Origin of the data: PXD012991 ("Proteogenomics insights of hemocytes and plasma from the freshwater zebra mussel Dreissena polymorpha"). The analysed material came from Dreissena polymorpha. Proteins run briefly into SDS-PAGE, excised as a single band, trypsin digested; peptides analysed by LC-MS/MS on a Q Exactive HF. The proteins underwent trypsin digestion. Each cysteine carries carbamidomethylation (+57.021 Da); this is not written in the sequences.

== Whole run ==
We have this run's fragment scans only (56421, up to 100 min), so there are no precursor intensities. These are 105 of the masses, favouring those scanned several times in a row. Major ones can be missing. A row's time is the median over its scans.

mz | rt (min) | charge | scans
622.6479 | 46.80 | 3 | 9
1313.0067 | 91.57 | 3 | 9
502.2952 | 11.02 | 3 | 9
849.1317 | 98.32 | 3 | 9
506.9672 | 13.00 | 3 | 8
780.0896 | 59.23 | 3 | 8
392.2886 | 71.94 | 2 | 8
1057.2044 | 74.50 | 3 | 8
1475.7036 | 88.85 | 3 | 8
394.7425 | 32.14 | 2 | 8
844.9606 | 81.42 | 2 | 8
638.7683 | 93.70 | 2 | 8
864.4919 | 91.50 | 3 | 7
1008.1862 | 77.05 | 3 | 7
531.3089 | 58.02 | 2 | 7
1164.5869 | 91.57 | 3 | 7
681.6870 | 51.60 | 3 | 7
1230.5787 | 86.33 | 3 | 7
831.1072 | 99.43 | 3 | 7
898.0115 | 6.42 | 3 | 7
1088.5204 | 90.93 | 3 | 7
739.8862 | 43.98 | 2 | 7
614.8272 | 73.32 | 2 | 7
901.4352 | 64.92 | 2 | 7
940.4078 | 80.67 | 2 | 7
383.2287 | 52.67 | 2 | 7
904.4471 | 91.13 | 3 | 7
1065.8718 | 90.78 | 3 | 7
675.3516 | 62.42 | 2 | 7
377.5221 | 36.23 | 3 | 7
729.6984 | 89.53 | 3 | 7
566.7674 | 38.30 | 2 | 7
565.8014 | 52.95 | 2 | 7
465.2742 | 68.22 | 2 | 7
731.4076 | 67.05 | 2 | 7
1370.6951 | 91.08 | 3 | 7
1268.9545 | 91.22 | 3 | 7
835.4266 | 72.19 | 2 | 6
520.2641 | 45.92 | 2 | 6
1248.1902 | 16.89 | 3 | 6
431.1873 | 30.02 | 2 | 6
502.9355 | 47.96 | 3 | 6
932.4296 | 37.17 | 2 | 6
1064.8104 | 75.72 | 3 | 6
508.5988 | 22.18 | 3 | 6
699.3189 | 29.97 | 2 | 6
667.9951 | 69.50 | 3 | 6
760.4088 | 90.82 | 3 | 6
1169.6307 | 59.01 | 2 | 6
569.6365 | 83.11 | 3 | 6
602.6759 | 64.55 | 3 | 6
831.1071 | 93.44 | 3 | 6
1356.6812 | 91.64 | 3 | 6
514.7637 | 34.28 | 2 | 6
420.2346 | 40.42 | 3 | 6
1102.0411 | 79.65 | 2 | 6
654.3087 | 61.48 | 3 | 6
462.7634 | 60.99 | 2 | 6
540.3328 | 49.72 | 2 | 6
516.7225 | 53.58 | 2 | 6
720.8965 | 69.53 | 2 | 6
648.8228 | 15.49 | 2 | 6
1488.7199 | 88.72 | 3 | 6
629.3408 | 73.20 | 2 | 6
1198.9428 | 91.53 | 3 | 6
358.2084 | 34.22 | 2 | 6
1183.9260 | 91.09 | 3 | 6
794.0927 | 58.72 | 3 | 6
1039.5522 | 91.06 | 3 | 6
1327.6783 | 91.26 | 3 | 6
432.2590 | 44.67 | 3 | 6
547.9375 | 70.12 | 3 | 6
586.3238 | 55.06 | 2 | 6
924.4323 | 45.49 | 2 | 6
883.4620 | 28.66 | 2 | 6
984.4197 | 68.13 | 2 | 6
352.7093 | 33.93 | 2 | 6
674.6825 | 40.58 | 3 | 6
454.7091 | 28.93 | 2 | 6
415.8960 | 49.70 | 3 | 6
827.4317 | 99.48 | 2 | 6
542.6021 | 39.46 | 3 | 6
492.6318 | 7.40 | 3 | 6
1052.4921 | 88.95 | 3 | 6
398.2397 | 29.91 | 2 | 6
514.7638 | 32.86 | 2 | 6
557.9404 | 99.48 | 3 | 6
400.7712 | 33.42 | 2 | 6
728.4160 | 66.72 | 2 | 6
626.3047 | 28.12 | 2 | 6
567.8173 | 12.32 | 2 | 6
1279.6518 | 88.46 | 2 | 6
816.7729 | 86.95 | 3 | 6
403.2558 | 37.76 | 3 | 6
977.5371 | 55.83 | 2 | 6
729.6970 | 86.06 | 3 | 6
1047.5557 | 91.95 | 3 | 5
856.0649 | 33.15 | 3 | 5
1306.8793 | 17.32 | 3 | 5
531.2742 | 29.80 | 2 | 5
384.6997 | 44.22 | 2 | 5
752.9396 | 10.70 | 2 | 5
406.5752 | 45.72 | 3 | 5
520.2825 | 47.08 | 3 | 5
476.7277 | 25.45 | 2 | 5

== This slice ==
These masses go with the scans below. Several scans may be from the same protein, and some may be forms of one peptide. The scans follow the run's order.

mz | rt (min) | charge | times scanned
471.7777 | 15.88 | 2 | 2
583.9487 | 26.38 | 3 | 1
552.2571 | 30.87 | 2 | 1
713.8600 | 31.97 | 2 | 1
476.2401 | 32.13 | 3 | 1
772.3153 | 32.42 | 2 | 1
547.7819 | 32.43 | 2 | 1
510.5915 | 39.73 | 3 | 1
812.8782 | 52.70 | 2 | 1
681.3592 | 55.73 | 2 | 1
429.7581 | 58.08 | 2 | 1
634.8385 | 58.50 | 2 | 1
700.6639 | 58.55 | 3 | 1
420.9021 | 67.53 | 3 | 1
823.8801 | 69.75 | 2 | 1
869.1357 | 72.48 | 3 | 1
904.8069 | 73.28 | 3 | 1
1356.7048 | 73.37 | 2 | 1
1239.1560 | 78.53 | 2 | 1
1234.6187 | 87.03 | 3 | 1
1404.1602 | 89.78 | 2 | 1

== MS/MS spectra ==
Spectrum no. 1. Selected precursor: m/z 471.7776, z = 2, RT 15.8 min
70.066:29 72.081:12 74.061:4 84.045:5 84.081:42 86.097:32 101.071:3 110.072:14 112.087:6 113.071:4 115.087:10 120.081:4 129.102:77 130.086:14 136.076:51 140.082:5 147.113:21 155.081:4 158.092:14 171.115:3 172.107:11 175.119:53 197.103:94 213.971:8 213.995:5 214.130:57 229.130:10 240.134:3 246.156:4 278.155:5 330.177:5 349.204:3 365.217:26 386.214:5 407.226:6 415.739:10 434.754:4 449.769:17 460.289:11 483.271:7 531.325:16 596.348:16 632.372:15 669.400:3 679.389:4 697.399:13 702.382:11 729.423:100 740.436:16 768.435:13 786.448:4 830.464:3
Ion assignments:
70.066  imm P
74.061  imm T
86.097  imm L/I
112.087  imm R-NH3
158.092  y1-NH3
175.119  y1
197.103  b2-NH3
214.130  b2
229.130  y2-NH3
246.156  y2
330.177  y3-NH3
349.204  b7(2+)
365.217  y7(2+)
434.754  y8-NH3(2+)
460.289  y4
483.271  b5
531.325  y5
596.348  b6
632.372  y6
669.400  a7
679.389  b7-H2O
697.399  b7
729.423  y7
740.436  a8
768.435  b8
Putative IDs:
1) GRPTALTAR 0.99
Protein: RRM domain-containing protein (DPMN_181883, A0A9D4DEH4)

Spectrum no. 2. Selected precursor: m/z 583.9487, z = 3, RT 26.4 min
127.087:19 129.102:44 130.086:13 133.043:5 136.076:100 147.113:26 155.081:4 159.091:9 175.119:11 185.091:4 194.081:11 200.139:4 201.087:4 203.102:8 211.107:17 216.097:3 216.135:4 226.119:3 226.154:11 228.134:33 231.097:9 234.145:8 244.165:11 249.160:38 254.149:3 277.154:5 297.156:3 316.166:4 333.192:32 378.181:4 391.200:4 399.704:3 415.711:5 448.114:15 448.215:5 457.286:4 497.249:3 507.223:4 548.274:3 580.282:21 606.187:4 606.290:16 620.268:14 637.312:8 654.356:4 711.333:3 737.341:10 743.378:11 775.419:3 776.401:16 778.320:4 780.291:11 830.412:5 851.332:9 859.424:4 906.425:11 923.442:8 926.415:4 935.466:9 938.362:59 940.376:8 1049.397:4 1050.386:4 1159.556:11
Ion assignments:
129.102  y1-H2O
130.086  y1-NH3
136.076  imm Y
147.113  y1
216.135  y2-H2O
234.145  y2
249.160  a2
254.149  int. PGV
277.154  b2
580.282  y11(2+)
737.341  y14(2+)
778.320  y7
1159.556  y11
Putative IDs:
1) YLAENPGVKDDENASK 0.99
Protein: TROVE domain-containing protein (DPMN_110371, A0A9D4KCI8)

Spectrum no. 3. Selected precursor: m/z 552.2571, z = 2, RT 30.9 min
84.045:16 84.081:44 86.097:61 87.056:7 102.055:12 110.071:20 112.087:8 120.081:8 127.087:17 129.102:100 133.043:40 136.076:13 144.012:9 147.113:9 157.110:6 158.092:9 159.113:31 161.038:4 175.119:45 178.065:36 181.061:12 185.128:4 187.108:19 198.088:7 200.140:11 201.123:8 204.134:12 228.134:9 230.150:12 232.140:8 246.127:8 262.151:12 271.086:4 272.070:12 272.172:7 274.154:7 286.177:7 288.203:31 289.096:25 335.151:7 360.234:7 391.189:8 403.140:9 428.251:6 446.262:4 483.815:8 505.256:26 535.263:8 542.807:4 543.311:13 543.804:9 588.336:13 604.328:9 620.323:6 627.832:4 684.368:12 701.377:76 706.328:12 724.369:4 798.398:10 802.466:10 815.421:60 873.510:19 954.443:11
Ion assignments:
84.045  imm Q-NH3
86.097  imm L/I
87.056  imm N
112.087  imm R-NH3
133.043  a1
157.110  y1-H2O
158.092  y1-NH3
175.119  y1
271.086  b2-H2O
272.070  b2-NH3
289.096  b2
335.151  y2
403.140  b3
505.256  y4
604.328  y5
701.377  y6
798.398  y7-NH3
815.421  y7
Putative IDs:
1) CQNPVGLCR 0.99
Protein: TROVE domain-containing protein (DPMN_110371, A0A9D4KCI8)
Probable co-eluting peptide: TKATIAALEGK [z=2] - y1 147.113, y2 204.134, b2 230.150, y4 446.262, y6 588.336, y8 802.466, y9 873.510

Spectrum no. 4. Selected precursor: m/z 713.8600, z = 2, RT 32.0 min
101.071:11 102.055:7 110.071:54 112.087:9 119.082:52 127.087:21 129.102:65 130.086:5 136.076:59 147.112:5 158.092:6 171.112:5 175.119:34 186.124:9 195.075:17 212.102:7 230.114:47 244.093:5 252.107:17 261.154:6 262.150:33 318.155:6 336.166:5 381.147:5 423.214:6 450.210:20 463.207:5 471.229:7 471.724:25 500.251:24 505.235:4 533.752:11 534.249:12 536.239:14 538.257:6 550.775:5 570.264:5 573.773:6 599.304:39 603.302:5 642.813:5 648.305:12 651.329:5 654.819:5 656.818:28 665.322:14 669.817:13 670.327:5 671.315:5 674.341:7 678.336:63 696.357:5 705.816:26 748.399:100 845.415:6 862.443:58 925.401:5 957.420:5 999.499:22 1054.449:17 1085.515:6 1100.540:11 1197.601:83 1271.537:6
Ion assignments:
101.071  imm Q
102.055  imm E
110.071  imm H
112.087  imm R-NH3
158.092  y1-NH3
175.119  y1
212.102  b2-H2O
230.114  b2
252.107  int. HN
262.150  y2
318.155  int. PTH-H2O
336.166  int. PTH
423.214  y7-NH3(2+)
450.210  int. PTHN
500.251  y8(2+)
538.257  y4
550.775  y9(2+)
599.304  y10(2+)
654.819  y11-NH3(2+)
748.399  y6
845.415  y7-NH3
862.443  y7
999.499  y8
1100.540  y9
1197.601  y10
Putative IDs:
1) TQPTHNPIFESR 0.99
Protein: EGF-like domain-containing protein (DPMN_003895, A0A9D4MP67)

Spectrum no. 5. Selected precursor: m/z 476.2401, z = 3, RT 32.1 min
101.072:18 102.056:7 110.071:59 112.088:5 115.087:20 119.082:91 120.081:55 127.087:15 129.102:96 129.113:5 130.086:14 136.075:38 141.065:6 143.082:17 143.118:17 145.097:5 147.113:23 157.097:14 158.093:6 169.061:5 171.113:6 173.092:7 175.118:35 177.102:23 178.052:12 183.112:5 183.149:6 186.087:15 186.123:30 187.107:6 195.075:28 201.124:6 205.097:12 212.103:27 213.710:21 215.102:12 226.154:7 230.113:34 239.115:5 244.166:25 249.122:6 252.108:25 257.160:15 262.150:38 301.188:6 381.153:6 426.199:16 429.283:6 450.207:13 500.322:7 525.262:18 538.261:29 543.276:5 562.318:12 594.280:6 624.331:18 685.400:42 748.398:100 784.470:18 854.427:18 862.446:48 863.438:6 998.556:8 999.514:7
The same neutral mass as scan 4, in a different charge state and at about the same time. The peaks in common include scan 4's b2, y1, y2, y4, y6 and y7.
Ion assignments:
101.072  imm Q
102.056  imm E
110.071  imm H
112.088  imm R-NH3
120.081  imm F
129.113  imm R
158.093  y1-NH3
175.118  y1
212.103  b2-H2O
230.113  b2
262.150  y2
450.207  int. PTHN
538.261  y4
748.398  y6
862.446  y7
Putative IDs:
1) TQPTHNPIFESR 0.99
Protein: EGF-like domain-containing protein (DPMN_003895, A0A9D4MP67)

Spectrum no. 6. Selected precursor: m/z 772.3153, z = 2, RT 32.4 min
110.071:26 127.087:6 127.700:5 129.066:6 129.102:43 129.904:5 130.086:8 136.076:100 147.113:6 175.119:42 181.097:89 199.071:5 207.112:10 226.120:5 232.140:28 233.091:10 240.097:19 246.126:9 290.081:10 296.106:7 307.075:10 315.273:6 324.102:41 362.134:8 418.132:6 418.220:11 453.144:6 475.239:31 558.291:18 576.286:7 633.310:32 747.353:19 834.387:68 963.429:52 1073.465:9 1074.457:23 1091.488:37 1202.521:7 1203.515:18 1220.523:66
Ion assignments:
136.076  imm Y
175.119  y1
232.140  y2
290.081  int. CE
296.106  a2
324.102  b2
418.220  y3
453.144  b3
475.239  y4
576.286  y5
633.310  y6
747.353  y7
834.387  y8
963.429  y9
1074.457  y10-NH3
1091.488  y10
1202.521  y11-H2O
1220.523  y11
Putative IDs:
1) YCEQESNGTGWGR 0.99
Protein: TROVE domain-containing protein (DPMN_110371, A0A9D4KCI8)

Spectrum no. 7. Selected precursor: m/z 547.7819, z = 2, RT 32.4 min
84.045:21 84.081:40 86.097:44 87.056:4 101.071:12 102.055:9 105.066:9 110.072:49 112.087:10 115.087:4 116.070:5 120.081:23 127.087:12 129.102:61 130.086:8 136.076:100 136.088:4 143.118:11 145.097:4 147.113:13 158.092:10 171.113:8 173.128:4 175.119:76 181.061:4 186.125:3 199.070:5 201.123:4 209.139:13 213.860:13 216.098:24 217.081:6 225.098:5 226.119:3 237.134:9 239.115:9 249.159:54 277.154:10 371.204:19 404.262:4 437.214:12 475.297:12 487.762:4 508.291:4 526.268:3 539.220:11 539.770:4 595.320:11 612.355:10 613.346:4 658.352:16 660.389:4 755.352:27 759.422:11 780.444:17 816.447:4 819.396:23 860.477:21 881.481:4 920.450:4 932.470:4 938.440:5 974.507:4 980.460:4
Ion assignments: none made
Putative IDs: no reliable match

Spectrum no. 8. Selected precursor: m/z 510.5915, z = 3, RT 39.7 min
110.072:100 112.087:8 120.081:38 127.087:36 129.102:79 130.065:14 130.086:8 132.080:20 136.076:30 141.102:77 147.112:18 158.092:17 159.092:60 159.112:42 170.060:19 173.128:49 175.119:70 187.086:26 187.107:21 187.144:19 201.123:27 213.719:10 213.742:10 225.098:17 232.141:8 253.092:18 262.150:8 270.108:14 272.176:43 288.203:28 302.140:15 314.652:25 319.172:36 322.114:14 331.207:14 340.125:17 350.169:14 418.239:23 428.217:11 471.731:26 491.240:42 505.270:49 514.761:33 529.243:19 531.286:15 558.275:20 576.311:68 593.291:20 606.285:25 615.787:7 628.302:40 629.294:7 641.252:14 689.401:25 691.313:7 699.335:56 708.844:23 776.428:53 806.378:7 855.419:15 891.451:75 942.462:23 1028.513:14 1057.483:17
Ion assignments:
110.072  imm H
112.087  imm R-NH3
158.092  y1-NH3
173.128  a2
175.119  y1
201.123  b2
262.150  y2
302.140  y3-NH3
319.172  y3
322.114  int. DSH-H2O
340.125  int. DSH
418.239  y4
505.270  y5
514.761  y10(2+)
558.275  y11(2+)
576.311  y6
615.787  y12(2+)
689.401  y7
708.844  y14(2+)
776.428  y8
891.451  y9
1028.513  y10
Putative IDs:
1) LSVDSHDSLASVGSR 0.99
Protein: EGF-like domain-containing protein (DPMN_003895, A0A9D4MP67)

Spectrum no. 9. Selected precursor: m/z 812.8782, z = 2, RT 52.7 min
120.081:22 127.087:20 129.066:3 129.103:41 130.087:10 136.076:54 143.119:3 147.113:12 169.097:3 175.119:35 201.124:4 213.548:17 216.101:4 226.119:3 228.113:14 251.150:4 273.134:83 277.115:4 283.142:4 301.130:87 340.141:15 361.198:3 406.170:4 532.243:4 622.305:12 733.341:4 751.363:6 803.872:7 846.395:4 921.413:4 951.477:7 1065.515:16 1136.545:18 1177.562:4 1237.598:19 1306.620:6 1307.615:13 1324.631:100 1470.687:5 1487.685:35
Ion assignments:
120.081  imm F
136.076  imm Y
175.119  y1
201.124  int. TV
273.134  a2
301.130  b2
361.198  y2
622.305  y4
733.341  y5-H2O
751.363  y5
803.872  p-H2O(2+)
951.477  y7
1065.515  y8
1136.545  y9
1237.598  y10
1306.620  y11-H2O
1307.615  y11-NH3
1324.631  y11
1470.687  y12-NH3
1487.685  y12
Putative IDs:
1) HYSTANTVENFWR 0.99
Protein: EGF-like domain-containing protein (DPMN_003895, A0A9D4MP67)

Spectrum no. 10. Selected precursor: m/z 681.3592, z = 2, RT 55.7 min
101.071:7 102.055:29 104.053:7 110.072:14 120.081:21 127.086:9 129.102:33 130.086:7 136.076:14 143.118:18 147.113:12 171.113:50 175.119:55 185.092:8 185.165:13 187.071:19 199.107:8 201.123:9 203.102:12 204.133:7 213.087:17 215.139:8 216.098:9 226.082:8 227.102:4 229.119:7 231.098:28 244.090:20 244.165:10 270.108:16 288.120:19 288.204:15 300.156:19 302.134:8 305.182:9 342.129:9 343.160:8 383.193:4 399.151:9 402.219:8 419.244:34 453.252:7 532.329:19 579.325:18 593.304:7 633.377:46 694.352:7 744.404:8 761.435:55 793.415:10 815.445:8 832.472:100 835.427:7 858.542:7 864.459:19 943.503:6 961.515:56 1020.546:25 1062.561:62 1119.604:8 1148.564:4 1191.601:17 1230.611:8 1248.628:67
Ion assignments:
101.071  imm Q
102.055  imm E
104.053  imm M
143.118  a2
171.113  b2
175.119  y1
187.071  int. GE
203.102  int. ET-CO
213.087  int. ET-H2O
215.139  int. TI
231.098  int. ET
270.108  int. GET-H2O
288.120  int. GET
288.204  y2
300.156  b3
302.134  int. TEA
383.193  b4-H2O
402.219  y3-NH3
419.244  y3
532.329  y4
633.377  y5
744.404  y6-NH3
761.435  y6
815.445  y7-NH3
832.472  y7
943.503  y8-H2O
961.515  y8
1062.561  y9
1191.601  y10
1230.611  y11-H2O
1248.628  y11
Putative IDs:
1) IGETEAQTIMLR 0.99
Protein: EGF-like domain-containing protein (DPMN_003895, A0A9D4MP67)

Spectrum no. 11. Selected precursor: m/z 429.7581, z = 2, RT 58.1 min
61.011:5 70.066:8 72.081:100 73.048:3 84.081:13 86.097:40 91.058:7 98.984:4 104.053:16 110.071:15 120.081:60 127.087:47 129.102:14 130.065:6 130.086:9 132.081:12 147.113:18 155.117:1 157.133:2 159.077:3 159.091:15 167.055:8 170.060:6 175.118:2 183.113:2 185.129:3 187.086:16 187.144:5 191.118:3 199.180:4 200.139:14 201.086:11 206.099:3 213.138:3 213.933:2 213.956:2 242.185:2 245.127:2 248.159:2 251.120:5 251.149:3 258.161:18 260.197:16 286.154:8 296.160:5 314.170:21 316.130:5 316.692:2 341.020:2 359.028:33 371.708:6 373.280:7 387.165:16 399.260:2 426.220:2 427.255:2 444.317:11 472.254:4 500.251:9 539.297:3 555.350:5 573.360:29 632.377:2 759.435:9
Ion assignments:
72.081  imm V
84.081  imm K-NH3
86.097  imm L/I
129.102  y1-H2O
130.086  y1-NH3
147.113  y1
157.133  int. AL-CO
159.091  imm W
185.129  int. AL
201.086  int. EA
242.185  y2-H2O
258.161  a2
260.197  y2
286.154  b2
296.160  int. EAL-H2O
314.170  int. EAL
316.130  int. WE
371.708  y6-NH3(2+)
373.280  y3
387.165  int. WEA
427.255  int. EALI
444.317  y4
500.251  int. WEAL
555.350  y5-H2O
573.360  y5
759.435  y6
Putative IDs:
1) VWEALIK 0.99
Protein: TROVE domain-containing protein (DPMN_110371, A0A9D4KCI8)

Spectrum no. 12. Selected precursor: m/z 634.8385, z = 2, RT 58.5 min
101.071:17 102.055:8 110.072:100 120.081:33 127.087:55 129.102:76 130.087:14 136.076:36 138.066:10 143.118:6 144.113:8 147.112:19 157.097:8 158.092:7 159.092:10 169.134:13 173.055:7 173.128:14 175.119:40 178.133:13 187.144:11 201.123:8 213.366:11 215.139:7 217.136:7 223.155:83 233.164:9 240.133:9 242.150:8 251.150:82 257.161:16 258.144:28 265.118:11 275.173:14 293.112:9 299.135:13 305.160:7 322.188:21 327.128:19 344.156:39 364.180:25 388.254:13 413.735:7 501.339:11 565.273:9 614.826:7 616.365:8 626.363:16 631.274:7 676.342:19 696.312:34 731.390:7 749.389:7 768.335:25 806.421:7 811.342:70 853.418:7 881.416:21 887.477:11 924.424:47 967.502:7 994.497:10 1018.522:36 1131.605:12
Ion assignments:
101.071  imm Q
110.072  imm H
129.102  y1-H2O
130.087  y1-NH3
147.112  y1
223.155  a2
251.150  b2
257.161  y2-H2O
258.144  y2-NH3
275.173  y2
364.180  b3-H2O
388.254  y3
501.339  y4
616.365  y5
731.390  y6
768.335  b7
853.418  a8
881.416  b8
887.477  y8
994.497  b9
1018.522  y9
1131.605  y10
Putative IDs:
1) HLMGVDDLLQK 0.99
Protein: Uncharacterized protein (DPMN_099622, A0A9D4R8C5)

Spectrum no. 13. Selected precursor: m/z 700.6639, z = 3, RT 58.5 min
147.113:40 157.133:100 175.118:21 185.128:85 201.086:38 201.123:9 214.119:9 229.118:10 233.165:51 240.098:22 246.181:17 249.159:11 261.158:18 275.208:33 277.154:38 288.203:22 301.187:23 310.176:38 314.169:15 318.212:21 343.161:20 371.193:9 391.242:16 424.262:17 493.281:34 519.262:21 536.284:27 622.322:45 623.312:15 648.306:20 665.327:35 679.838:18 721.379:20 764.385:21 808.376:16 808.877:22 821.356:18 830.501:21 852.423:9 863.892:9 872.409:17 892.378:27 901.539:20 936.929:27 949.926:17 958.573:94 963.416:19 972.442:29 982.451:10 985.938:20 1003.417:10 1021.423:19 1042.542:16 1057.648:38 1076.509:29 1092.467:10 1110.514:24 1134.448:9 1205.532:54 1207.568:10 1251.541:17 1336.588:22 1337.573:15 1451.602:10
Ion assignments: none made
Putative IDs: unknown

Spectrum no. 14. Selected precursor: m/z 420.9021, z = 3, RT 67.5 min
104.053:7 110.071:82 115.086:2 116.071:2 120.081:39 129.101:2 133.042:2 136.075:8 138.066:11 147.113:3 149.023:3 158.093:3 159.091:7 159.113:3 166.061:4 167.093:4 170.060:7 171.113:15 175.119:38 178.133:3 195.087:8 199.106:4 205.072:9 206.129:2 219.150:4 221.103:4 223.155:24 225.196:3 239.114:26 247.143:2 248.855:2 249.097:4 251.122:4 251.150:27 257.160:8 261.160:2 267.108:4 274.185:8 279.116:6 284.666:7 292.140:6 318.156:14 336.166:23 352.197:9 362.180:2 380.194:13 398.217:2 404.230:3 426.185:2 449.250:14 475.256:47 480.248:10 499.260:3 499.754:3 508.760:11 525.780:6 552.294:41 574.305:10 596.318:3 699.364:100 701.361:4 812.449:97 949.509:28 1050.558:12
Ion assignments:
104.053  imm M
110.071  imm H
120.081  imm F
158.093  y1-NH3
171.113  int. PT-CO
175.119  y1
199.106  int. PT
219.150  int. FV-CO
221.103  int. TH-H2O
223.155  int. HL-CO
239.114  int. TH
247.143  int. FV
251.122  int. FM-CO
251.150  int. HL
257.160  y2-NH3
261.160  int. LF
274.185  y2
279.116  int. FM
318.156  int. PTH-H2O
336.166  int. PTH
352.197  int. THL
398.217  y6-NH3(2+)
404.230  y3-NH3
426.185  int. FMF
449.250  b4
475.256  y7(2+)
525.780  y8(2+)
552.294  y4
574.305  y9(2+)
596.318  int. PTHLF
699.364  y5
812.449  y6
949.509  y7
1050.558  y8
Putative IDs:
1) IPTHLFMFVR 0.99
Protein: TROVE domain-containing protein (DPMN_110371, A0A9D4KCI8)

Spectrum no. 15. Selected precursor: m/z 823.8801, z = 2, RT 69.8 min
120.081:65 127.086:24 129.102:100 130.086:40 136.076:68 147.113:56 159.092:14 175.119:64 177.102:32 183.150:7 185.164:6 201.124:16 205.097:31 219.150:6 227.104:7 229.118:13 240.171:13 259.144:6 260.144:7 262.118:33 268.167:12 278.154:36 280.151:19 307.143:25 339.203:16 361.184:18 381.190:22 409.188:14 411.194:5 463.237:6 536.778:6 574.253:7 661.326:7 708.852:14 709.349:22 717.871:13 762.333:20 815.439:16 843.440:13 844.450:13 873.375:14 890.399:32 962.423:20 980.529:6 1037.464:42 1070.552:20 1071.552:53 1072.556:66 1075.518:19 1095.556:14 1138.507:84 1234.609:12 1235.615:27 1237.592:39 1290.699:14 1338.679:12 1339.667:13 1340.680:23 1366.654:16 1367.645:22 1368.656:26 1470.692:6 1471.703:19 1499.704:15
Ion assignments:
120.081  imm F
175.119  y1
177.102  a2
205.097  b2
262.118  b3
361.184  y3
381.190  a4
409.188  b4
762.333  y7
873.375  y8-NH3
890.399  y8
1037.464  y9
1138.507  y10
1237.592  y11
1366.654  y12-H2O
1367.645  y12-NH3
1368.656  y12-NH3 M+1
Putative IDs:
1) GFGFVTFQNSAEADR selected as M+1 0.90
Protein: RRM domain-containing protein (DPMN_181883, A0A9D4DEH4)

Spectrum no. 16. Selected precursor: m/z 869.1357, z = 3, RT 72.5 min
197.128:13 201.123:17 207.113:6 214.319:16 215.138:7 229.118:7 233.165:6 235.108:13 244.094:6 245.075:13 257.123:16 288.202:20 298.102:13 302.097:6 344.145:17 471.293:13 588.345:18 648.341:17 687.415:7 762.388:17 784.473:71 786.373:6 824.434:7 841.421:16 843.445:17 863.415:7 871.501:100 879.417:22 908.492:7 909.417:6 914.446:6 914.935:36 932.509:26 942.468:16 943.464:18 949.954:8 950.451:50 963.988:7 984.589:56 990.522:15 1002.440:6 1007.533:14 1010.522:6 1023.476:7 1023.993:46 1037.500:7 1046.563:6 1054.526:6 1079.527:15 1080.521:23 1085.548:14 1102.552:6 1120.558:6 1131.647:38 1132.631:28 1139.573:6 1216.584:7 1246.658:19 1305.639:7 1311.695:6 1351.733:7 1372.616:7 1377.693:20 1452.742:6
Ion assignments:
288.202  y2
471.293  b5
588.345  y6
687.415  y7
784.473  y8
871.501  y9
984.589  y10
1007.533  b10-NH3
1010.522  y19-H2O(2+)
1131.647  y11
1311.695  b13
1351.733  y13
Putative IDs:
1) KTAVAPTIQNETGYFISPVSAAALR 0.90
Protein: RRM domain-containing protein (DPMN_181883, A0A9D4DEH4)

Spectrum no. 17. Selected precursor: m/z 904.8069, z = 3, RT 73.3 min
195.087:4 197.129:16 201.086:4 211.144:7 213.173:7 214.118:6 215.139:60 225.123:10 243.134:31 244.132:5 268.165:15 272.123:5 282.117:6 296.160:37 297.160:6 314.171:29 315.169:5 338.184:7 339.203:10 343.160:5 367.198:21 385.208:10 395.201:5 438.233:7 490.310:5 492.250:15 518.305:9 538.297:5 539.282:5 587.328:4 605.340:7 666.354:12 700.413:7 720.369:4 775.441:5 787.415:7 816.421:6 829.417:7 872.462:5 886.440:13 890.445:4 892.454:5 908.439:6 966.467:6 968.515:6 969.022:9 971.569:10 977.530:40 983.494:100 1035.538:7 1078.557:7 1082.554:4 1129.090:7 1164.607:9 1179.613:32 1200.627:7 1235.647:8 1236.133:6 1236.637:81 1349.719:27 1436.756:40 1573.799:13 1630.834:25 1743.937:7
Ion assignments:
195.087  int. GH
197.129  int. PV
211.144  int. PL
214.118  int. AAA
215.139  a2
225.123  b2-H2O
243.134  b2
268.165  int. IGP
296.160  b3-H2O
314.171  b3
315.169  int. AAAT
338.184  y2
367.198  b4-H2O
385.208  b4
395.201  int. LGHS
438.233  b5-H2O
492.250  y9(2+)
518.305  int. PLLGH
538.297  y4
539.282  b6-H2O
605.340  int. PLLGHS
666.354  y6
787.415  y15(2+)
829.417  y7
872.462  y17(2+)
886.440  y8
966.467  y9-NH3
968.515  y19-H2O(2+)
969.022  y19-NH3(2+)
977.530  y19(2+)
983.494  y9
1078.557  y21(2+)
1129.090  y22(2+)
1164.607  y23(2+)
1179.613  y11
1235.647  y25(2+)
1236.637  y12
1349.719  y13
1436.756  y14
1573.799  y15
1630.834  b17
1743.937  y17
Putative IDs:
1) ELAAATSDPLLGHSIGPVPGYGATVYR 0.99
Protein: RRM domain-containing protein (DPMN_181883, A0A9D4DEH4)

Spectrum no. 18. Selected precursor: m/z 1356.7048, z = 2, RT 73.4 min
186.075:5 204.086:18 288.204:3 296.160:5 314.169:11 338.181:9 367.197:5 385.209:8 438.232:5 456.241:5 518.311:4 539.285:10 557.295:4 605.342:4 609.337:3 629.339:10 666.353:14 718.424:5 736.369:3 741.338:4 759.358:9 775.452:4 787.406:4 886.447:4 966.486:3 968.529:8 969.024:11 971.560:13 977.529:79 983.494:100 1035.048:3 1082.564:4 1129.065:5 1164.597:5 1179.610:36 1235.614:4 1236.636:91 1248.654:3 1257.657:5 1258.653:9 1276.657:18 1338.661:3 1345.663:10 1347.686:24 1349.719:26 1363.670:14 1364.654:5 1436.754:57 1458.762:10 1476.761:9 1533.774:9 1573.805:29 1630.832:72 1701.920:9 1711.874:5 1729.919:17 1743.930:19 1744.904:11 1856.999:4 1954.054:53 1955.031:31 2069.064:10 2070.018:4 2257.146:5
The same neutral mass as scan 17, in a different charge state and at about the same time. The peaks in common include scan 17's y13, y14, y15, y15(2+), y17, y19(2+), y22(2+) and y23(2+).
Ion assignments:
296.160  b3-H2O
314.169  b3
338.181  y2
367.197  b4-H2O
385.209  b4
438.232  b5-H2O
456.241  b5
518.311  int. PLLGH
539.285  b6-H2O
557.295  b6
605.342  int. PLLGHS
609.337  y5
666.353  y6
741.338  b8-H2O
759.358  b8
787.406  y15(2+)
886.447  y8
966.486  y9-NH3
968.529  y19-H2O(2+)
969.024  y19-NH3(2+)
977.529  y19(2+)
983.494  y9
1035.048  y20(2+)
1082.564  b11
1129.065  y22(2+)
1164.597  y23(2+)
1179.610  y11
1236.636  y12
1248.654  a13
1258.653  b13-H2O
1276.657  b13
1345.663  b14-H2O
1347.686  p-H2O(2+)
1349.719  y13
1363.670  b14
1436.754  y14
1458.762  b15-H2O
1476.761  b15
1533.774  b16
1573.805  y15
1630.832  b17
1701.920  a18
1711.874  b18-H2O
1729.919  b18
1743.930  y17
1856.999  y18
1954.054  y19
2069.064  y20
2257.146  y22
Putative IDs:
1) ELAAATSDPLLGHSIGPVPGYGATVYR 0.99
Protein: RRM domain-containing protein (DPMN_181883, A0A9D4DEH4)

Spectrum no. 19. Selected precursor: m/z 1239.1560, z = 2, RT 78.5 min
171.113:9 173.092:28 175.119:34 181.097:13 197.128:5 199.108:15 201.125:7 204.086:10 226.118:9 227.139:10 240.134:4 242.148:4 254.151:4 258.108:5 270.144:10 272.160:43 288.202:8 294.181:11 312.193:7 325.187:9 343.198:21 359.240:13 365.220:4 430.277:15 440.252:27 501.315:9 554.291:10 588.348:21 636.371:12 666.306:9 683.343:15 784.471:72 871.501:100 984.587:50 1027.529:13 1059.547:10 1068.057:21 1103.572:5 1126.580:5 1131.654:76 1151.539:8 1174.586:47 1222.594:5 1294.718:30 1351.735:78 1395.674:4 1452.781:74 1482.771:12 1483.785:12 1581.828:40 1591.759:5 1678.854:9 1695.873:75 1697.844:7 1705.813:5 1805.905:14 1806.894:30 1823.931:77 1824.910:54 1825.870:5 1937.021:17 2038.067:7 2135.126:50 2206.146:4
Against scan 16, the neutral mass is about 128.09 Da lighter. Recurring here: that scan's y2, y6, y8, y9, y10, y11 and y13. Moved by the same mass: that scan's b5 to 343.198 (b4 here).
Ion assignments:
171.113  int. AV
173.092  b2
175.119  y1
181.097  int. PT-H2O
197.128  int. PV
199.108  int. PT
201.125  int. IS
242.148  int. IQ
254.151  b3-H2O
270.144  int. APT
272.160  b3
288.202  y2
294.181  int. PTI-H2O
312.193  int. PTI
325.187  b4-H2O
343.198  b4
359.240  y3
430.277  y4
440.252  b5
501.315  y5
554.291  int. PTIQN
588.348  y6
636.371  b7-H2O
784.471  y8
871.501  y9
984.587  y10
1059.547  y20-NH3(2+)
1068.057  y20(2+)
1103.572  y21(2+)
1126.580  b11
1131.654  y11
1294.718  y12
1351.735  y13
1452.781  y14
1581.828  y15
1678.854  y16-NH3
1695.873  y16
1805.905  y17-H2O
1806.894  y17-NH3
1823.931  y17
1937.021  y18
2038.067  y19
2135.126  y20
2206.146  y21
Putative IDs:
1) TAVAPTIQNETGYFISPVSAAALR 0.99
Protein: RRM domain-containing protein (DPMN_181883, A0A9D4DEH4)

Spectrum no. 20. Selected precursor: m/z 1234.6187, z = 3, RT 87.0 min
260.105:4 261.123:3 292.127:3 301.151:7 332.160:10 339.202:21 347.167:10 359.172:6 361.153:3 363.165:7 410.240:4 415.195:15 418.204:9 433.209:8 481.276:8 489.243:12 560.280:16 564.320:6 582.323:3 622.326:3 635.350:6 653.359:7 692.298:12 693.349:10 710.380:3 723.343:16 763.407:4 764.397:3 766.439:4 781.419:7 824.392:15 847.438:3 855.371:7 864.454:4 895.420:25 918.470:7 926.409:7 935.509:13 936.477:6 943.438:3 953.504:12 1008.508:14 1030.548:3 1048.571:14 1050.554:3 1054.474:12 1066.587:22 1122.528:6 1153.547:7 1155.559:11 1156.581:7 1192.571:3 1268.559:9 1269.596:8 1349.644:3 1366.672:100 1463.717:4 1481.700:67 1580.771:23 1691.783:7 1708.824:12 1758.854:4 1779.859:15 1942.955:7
Ion assignments:
260.105  int. MQ
261.123  int. PY
292.127  int. QY
301.151  b3
332.160  int. PYA
339.202  int. PLQ
347.167  y3
359.172  int. PNF
361.153  int. TMQ
363.165  int. QYA
410.240  int. PLQA
418.204  y4
433.209  int. PYAT
481.276  int. PLQAA
489.243  y5
560.280  y6
582.323  int. PLQAAT
622.326  b6-NH3
693.349  b7-NH3
710.380  b7
723.343  y7
763.407  b8-H2O
764.397  b8-NH3
781.419  b8
824.392  y8
864.454  b9-H2O
895.420  y9
936.477  b10-NH3
953.504  b10
1008.508  y10
1048.571  b11-H2O
1066.587  b11
1349.644  y13-NH3
1366.672  y13
1481.700  y14
1580.771  y15
1691.783  y16-NH3
1708.824  y16
1779.859  y17
Putative IDs:
1) QATPLQAATALPYATMQYAQVDPNFLATYAAADGR selected as M+2 0.95
Protein: RRM domain-containing protein (DPMN_181883, A0A9D4DEH4)

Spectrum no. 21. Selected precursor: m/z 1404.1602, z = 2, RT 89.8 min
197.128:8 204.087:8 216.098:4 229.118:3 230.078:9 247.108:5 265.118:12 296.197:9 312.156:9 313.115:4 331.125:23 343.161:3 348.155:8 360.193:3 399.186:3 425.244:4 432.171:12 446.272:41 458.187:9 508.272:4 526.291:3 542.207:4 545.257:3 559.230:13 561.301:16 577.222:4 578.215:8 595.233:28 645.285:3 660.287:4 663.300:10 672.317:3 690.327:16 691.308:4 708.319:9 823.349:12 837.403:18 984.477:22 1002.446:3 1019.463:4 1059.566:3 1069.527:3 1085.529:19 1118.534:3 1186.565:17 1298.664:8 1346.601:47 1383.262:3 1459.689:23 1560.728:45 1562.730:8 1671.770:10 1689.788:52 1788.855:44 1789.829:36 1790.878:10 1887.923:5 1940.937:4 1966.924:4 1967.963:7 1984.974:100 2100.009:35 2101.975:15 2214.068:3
Ion assignments:
197.128  int. PV
216.098  int. TN
229.118  int. DI
230.078  int. ND
247.108  b2-H2O
265.118  b2
296.197  int. PVV
312.156  int. DPV
313.115  int. TND-H2O
331.125  int. TND
343.161  int. NDI
348.155  b3-H2O
432.171  int. TTND
446.272  y4
458.187  int. NDID
526.291  int. PVVET
561.301  y5
577.222  b5-H2O
578.215  b5-NH3
595.233  b5
708.319  b6
823.349  b7
837.403  y7
984.477  y8
1002.446  b9-NH3
1019.463  b9
1085.529  y9
1118.534  b10
1186.565  y10
1346.601  y11
1459.689  y12
1560.728  y13
1671.770  y14-H2O
1689.788  y14
1788.855  y15
1887.923  y16
1966.924  y17-H2O
1967.963  y17-NH3
1984.974  y17
2100.009  y18
Putative IDs:
1) YTTNDIDPVVETLCTTFFEDTAVR 0.99
Protein: EGF-like domain-containing protein (DPMN_003895, A0A9D4MP67)

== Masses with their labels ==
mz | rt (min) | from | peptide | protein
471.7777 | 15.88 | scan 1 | GRPTALTAR | RRM domain-containing protein (A0A9D4DEH4)
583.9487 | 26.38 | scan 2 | YLAENPGVKDDENASK | TROVE domain-containing protein (A0A9D4KCI8)
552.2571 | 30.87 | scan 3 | CQNPVGLCR | TROVE domain-containing protein (A0A9D4KCI8)
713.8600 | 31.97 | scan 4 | TQPTHNPIFESR | EGF-like domain-containing protein (A0A9D4MP67)
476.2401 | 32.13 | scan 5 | TQPTHNPIFESR | EGF-like domain-containing protein (A0A9D4MP67)
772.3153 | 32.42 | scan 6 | YCEQESNGTGWGR | TROVE domain-containing protein (A0A9D4KCI8)
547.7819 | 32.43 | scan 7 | unknown | -
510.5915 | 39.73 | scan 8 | LSVDSHDSLASVGSR | EGF-like domain-containing protein (A0A9D4MP67)
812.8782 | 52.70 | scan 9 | HYSTANTVENFWR | EGF-like domain-containing protein (A0A9D4MP67)
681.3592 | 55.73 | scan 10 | IGETEAQTIMLR | EGF-like domain-containing protein (A0A9D4MP67)
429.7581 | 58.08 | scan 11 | VWEALIK | TROVE domain-containing protein (A0A9D4KCI8)
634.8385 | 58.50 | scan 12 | HLMGVDDLLQK | Uncharacterized protein (A0A9D4R8C5)
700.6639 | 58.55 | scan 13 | unknown | -
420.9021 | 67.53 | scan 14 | IPTHLFMFVR | TROVE domain-containing protein (A0A9D4KCI8)
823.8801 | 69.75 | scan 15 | GFGFVTFQNSAEADR selected as M+1 | RRM domain-containing protein (A0A9D4DEH4)
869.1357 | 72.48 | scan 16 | KTAVAPTIQNETGYFISPVSAAALR | RRM domain-containing protein (A0A9D4DEH4)
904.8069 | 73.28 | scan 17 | ELAAATSDPLLGHSIGPVPGYGATVYR | RRM domain-containing protein (A0A9D4DEH4)
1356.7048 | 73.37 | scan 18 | ELAAATSDPLLGHSIGPVPGYGATVYR | RRM domain-containing protein (A0A9D4DEH4)
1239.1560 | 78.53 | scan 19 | TAVAPTIQNETGYFISPVSAAALR | RRM domain-containing protein (A0A9D4DEH4)
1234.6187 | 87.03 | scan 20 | QATPLQAATALPYATMQYAQVDPNFLATYAAADGR selected as M+2 | RRM domain-containing protein (A0A9D4DEH4)
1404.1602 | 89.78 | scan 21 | YTTNDIDPVVETLCTTFFEDTAVR | EGF-like domain-containing protein (A0A9D4MP67)

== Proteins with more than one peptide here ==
- Scans 1, 15, 16, 17, 18, 19 and 20: 6 peptides of RRM domain-containing protein (DPMN_181883, A0A9D4DEH4). These scans cover residues 153-167, 195-219, 226-234, 254-288 and 328-354 of its 363 residues.
- Scans 2, 3, 6, 11 and 14: 5 peptides of TROVE domain-containing protein (DPMN_110371, A0A9D4KCI8). These scans cover residues 160-182, 196-204, 250-265 and 309-315 of its 581 residues.
- Scans 4, 5, 8, 9, 10 and 21: 5 peptides of EGF-like domain-containing protein (DPMN_003895, A0A9D4MP67). These scans cover residues 1585-1608, 2374-2386, 2918-2929, 3050-3064 and 3273-3284 of its 3333 residues.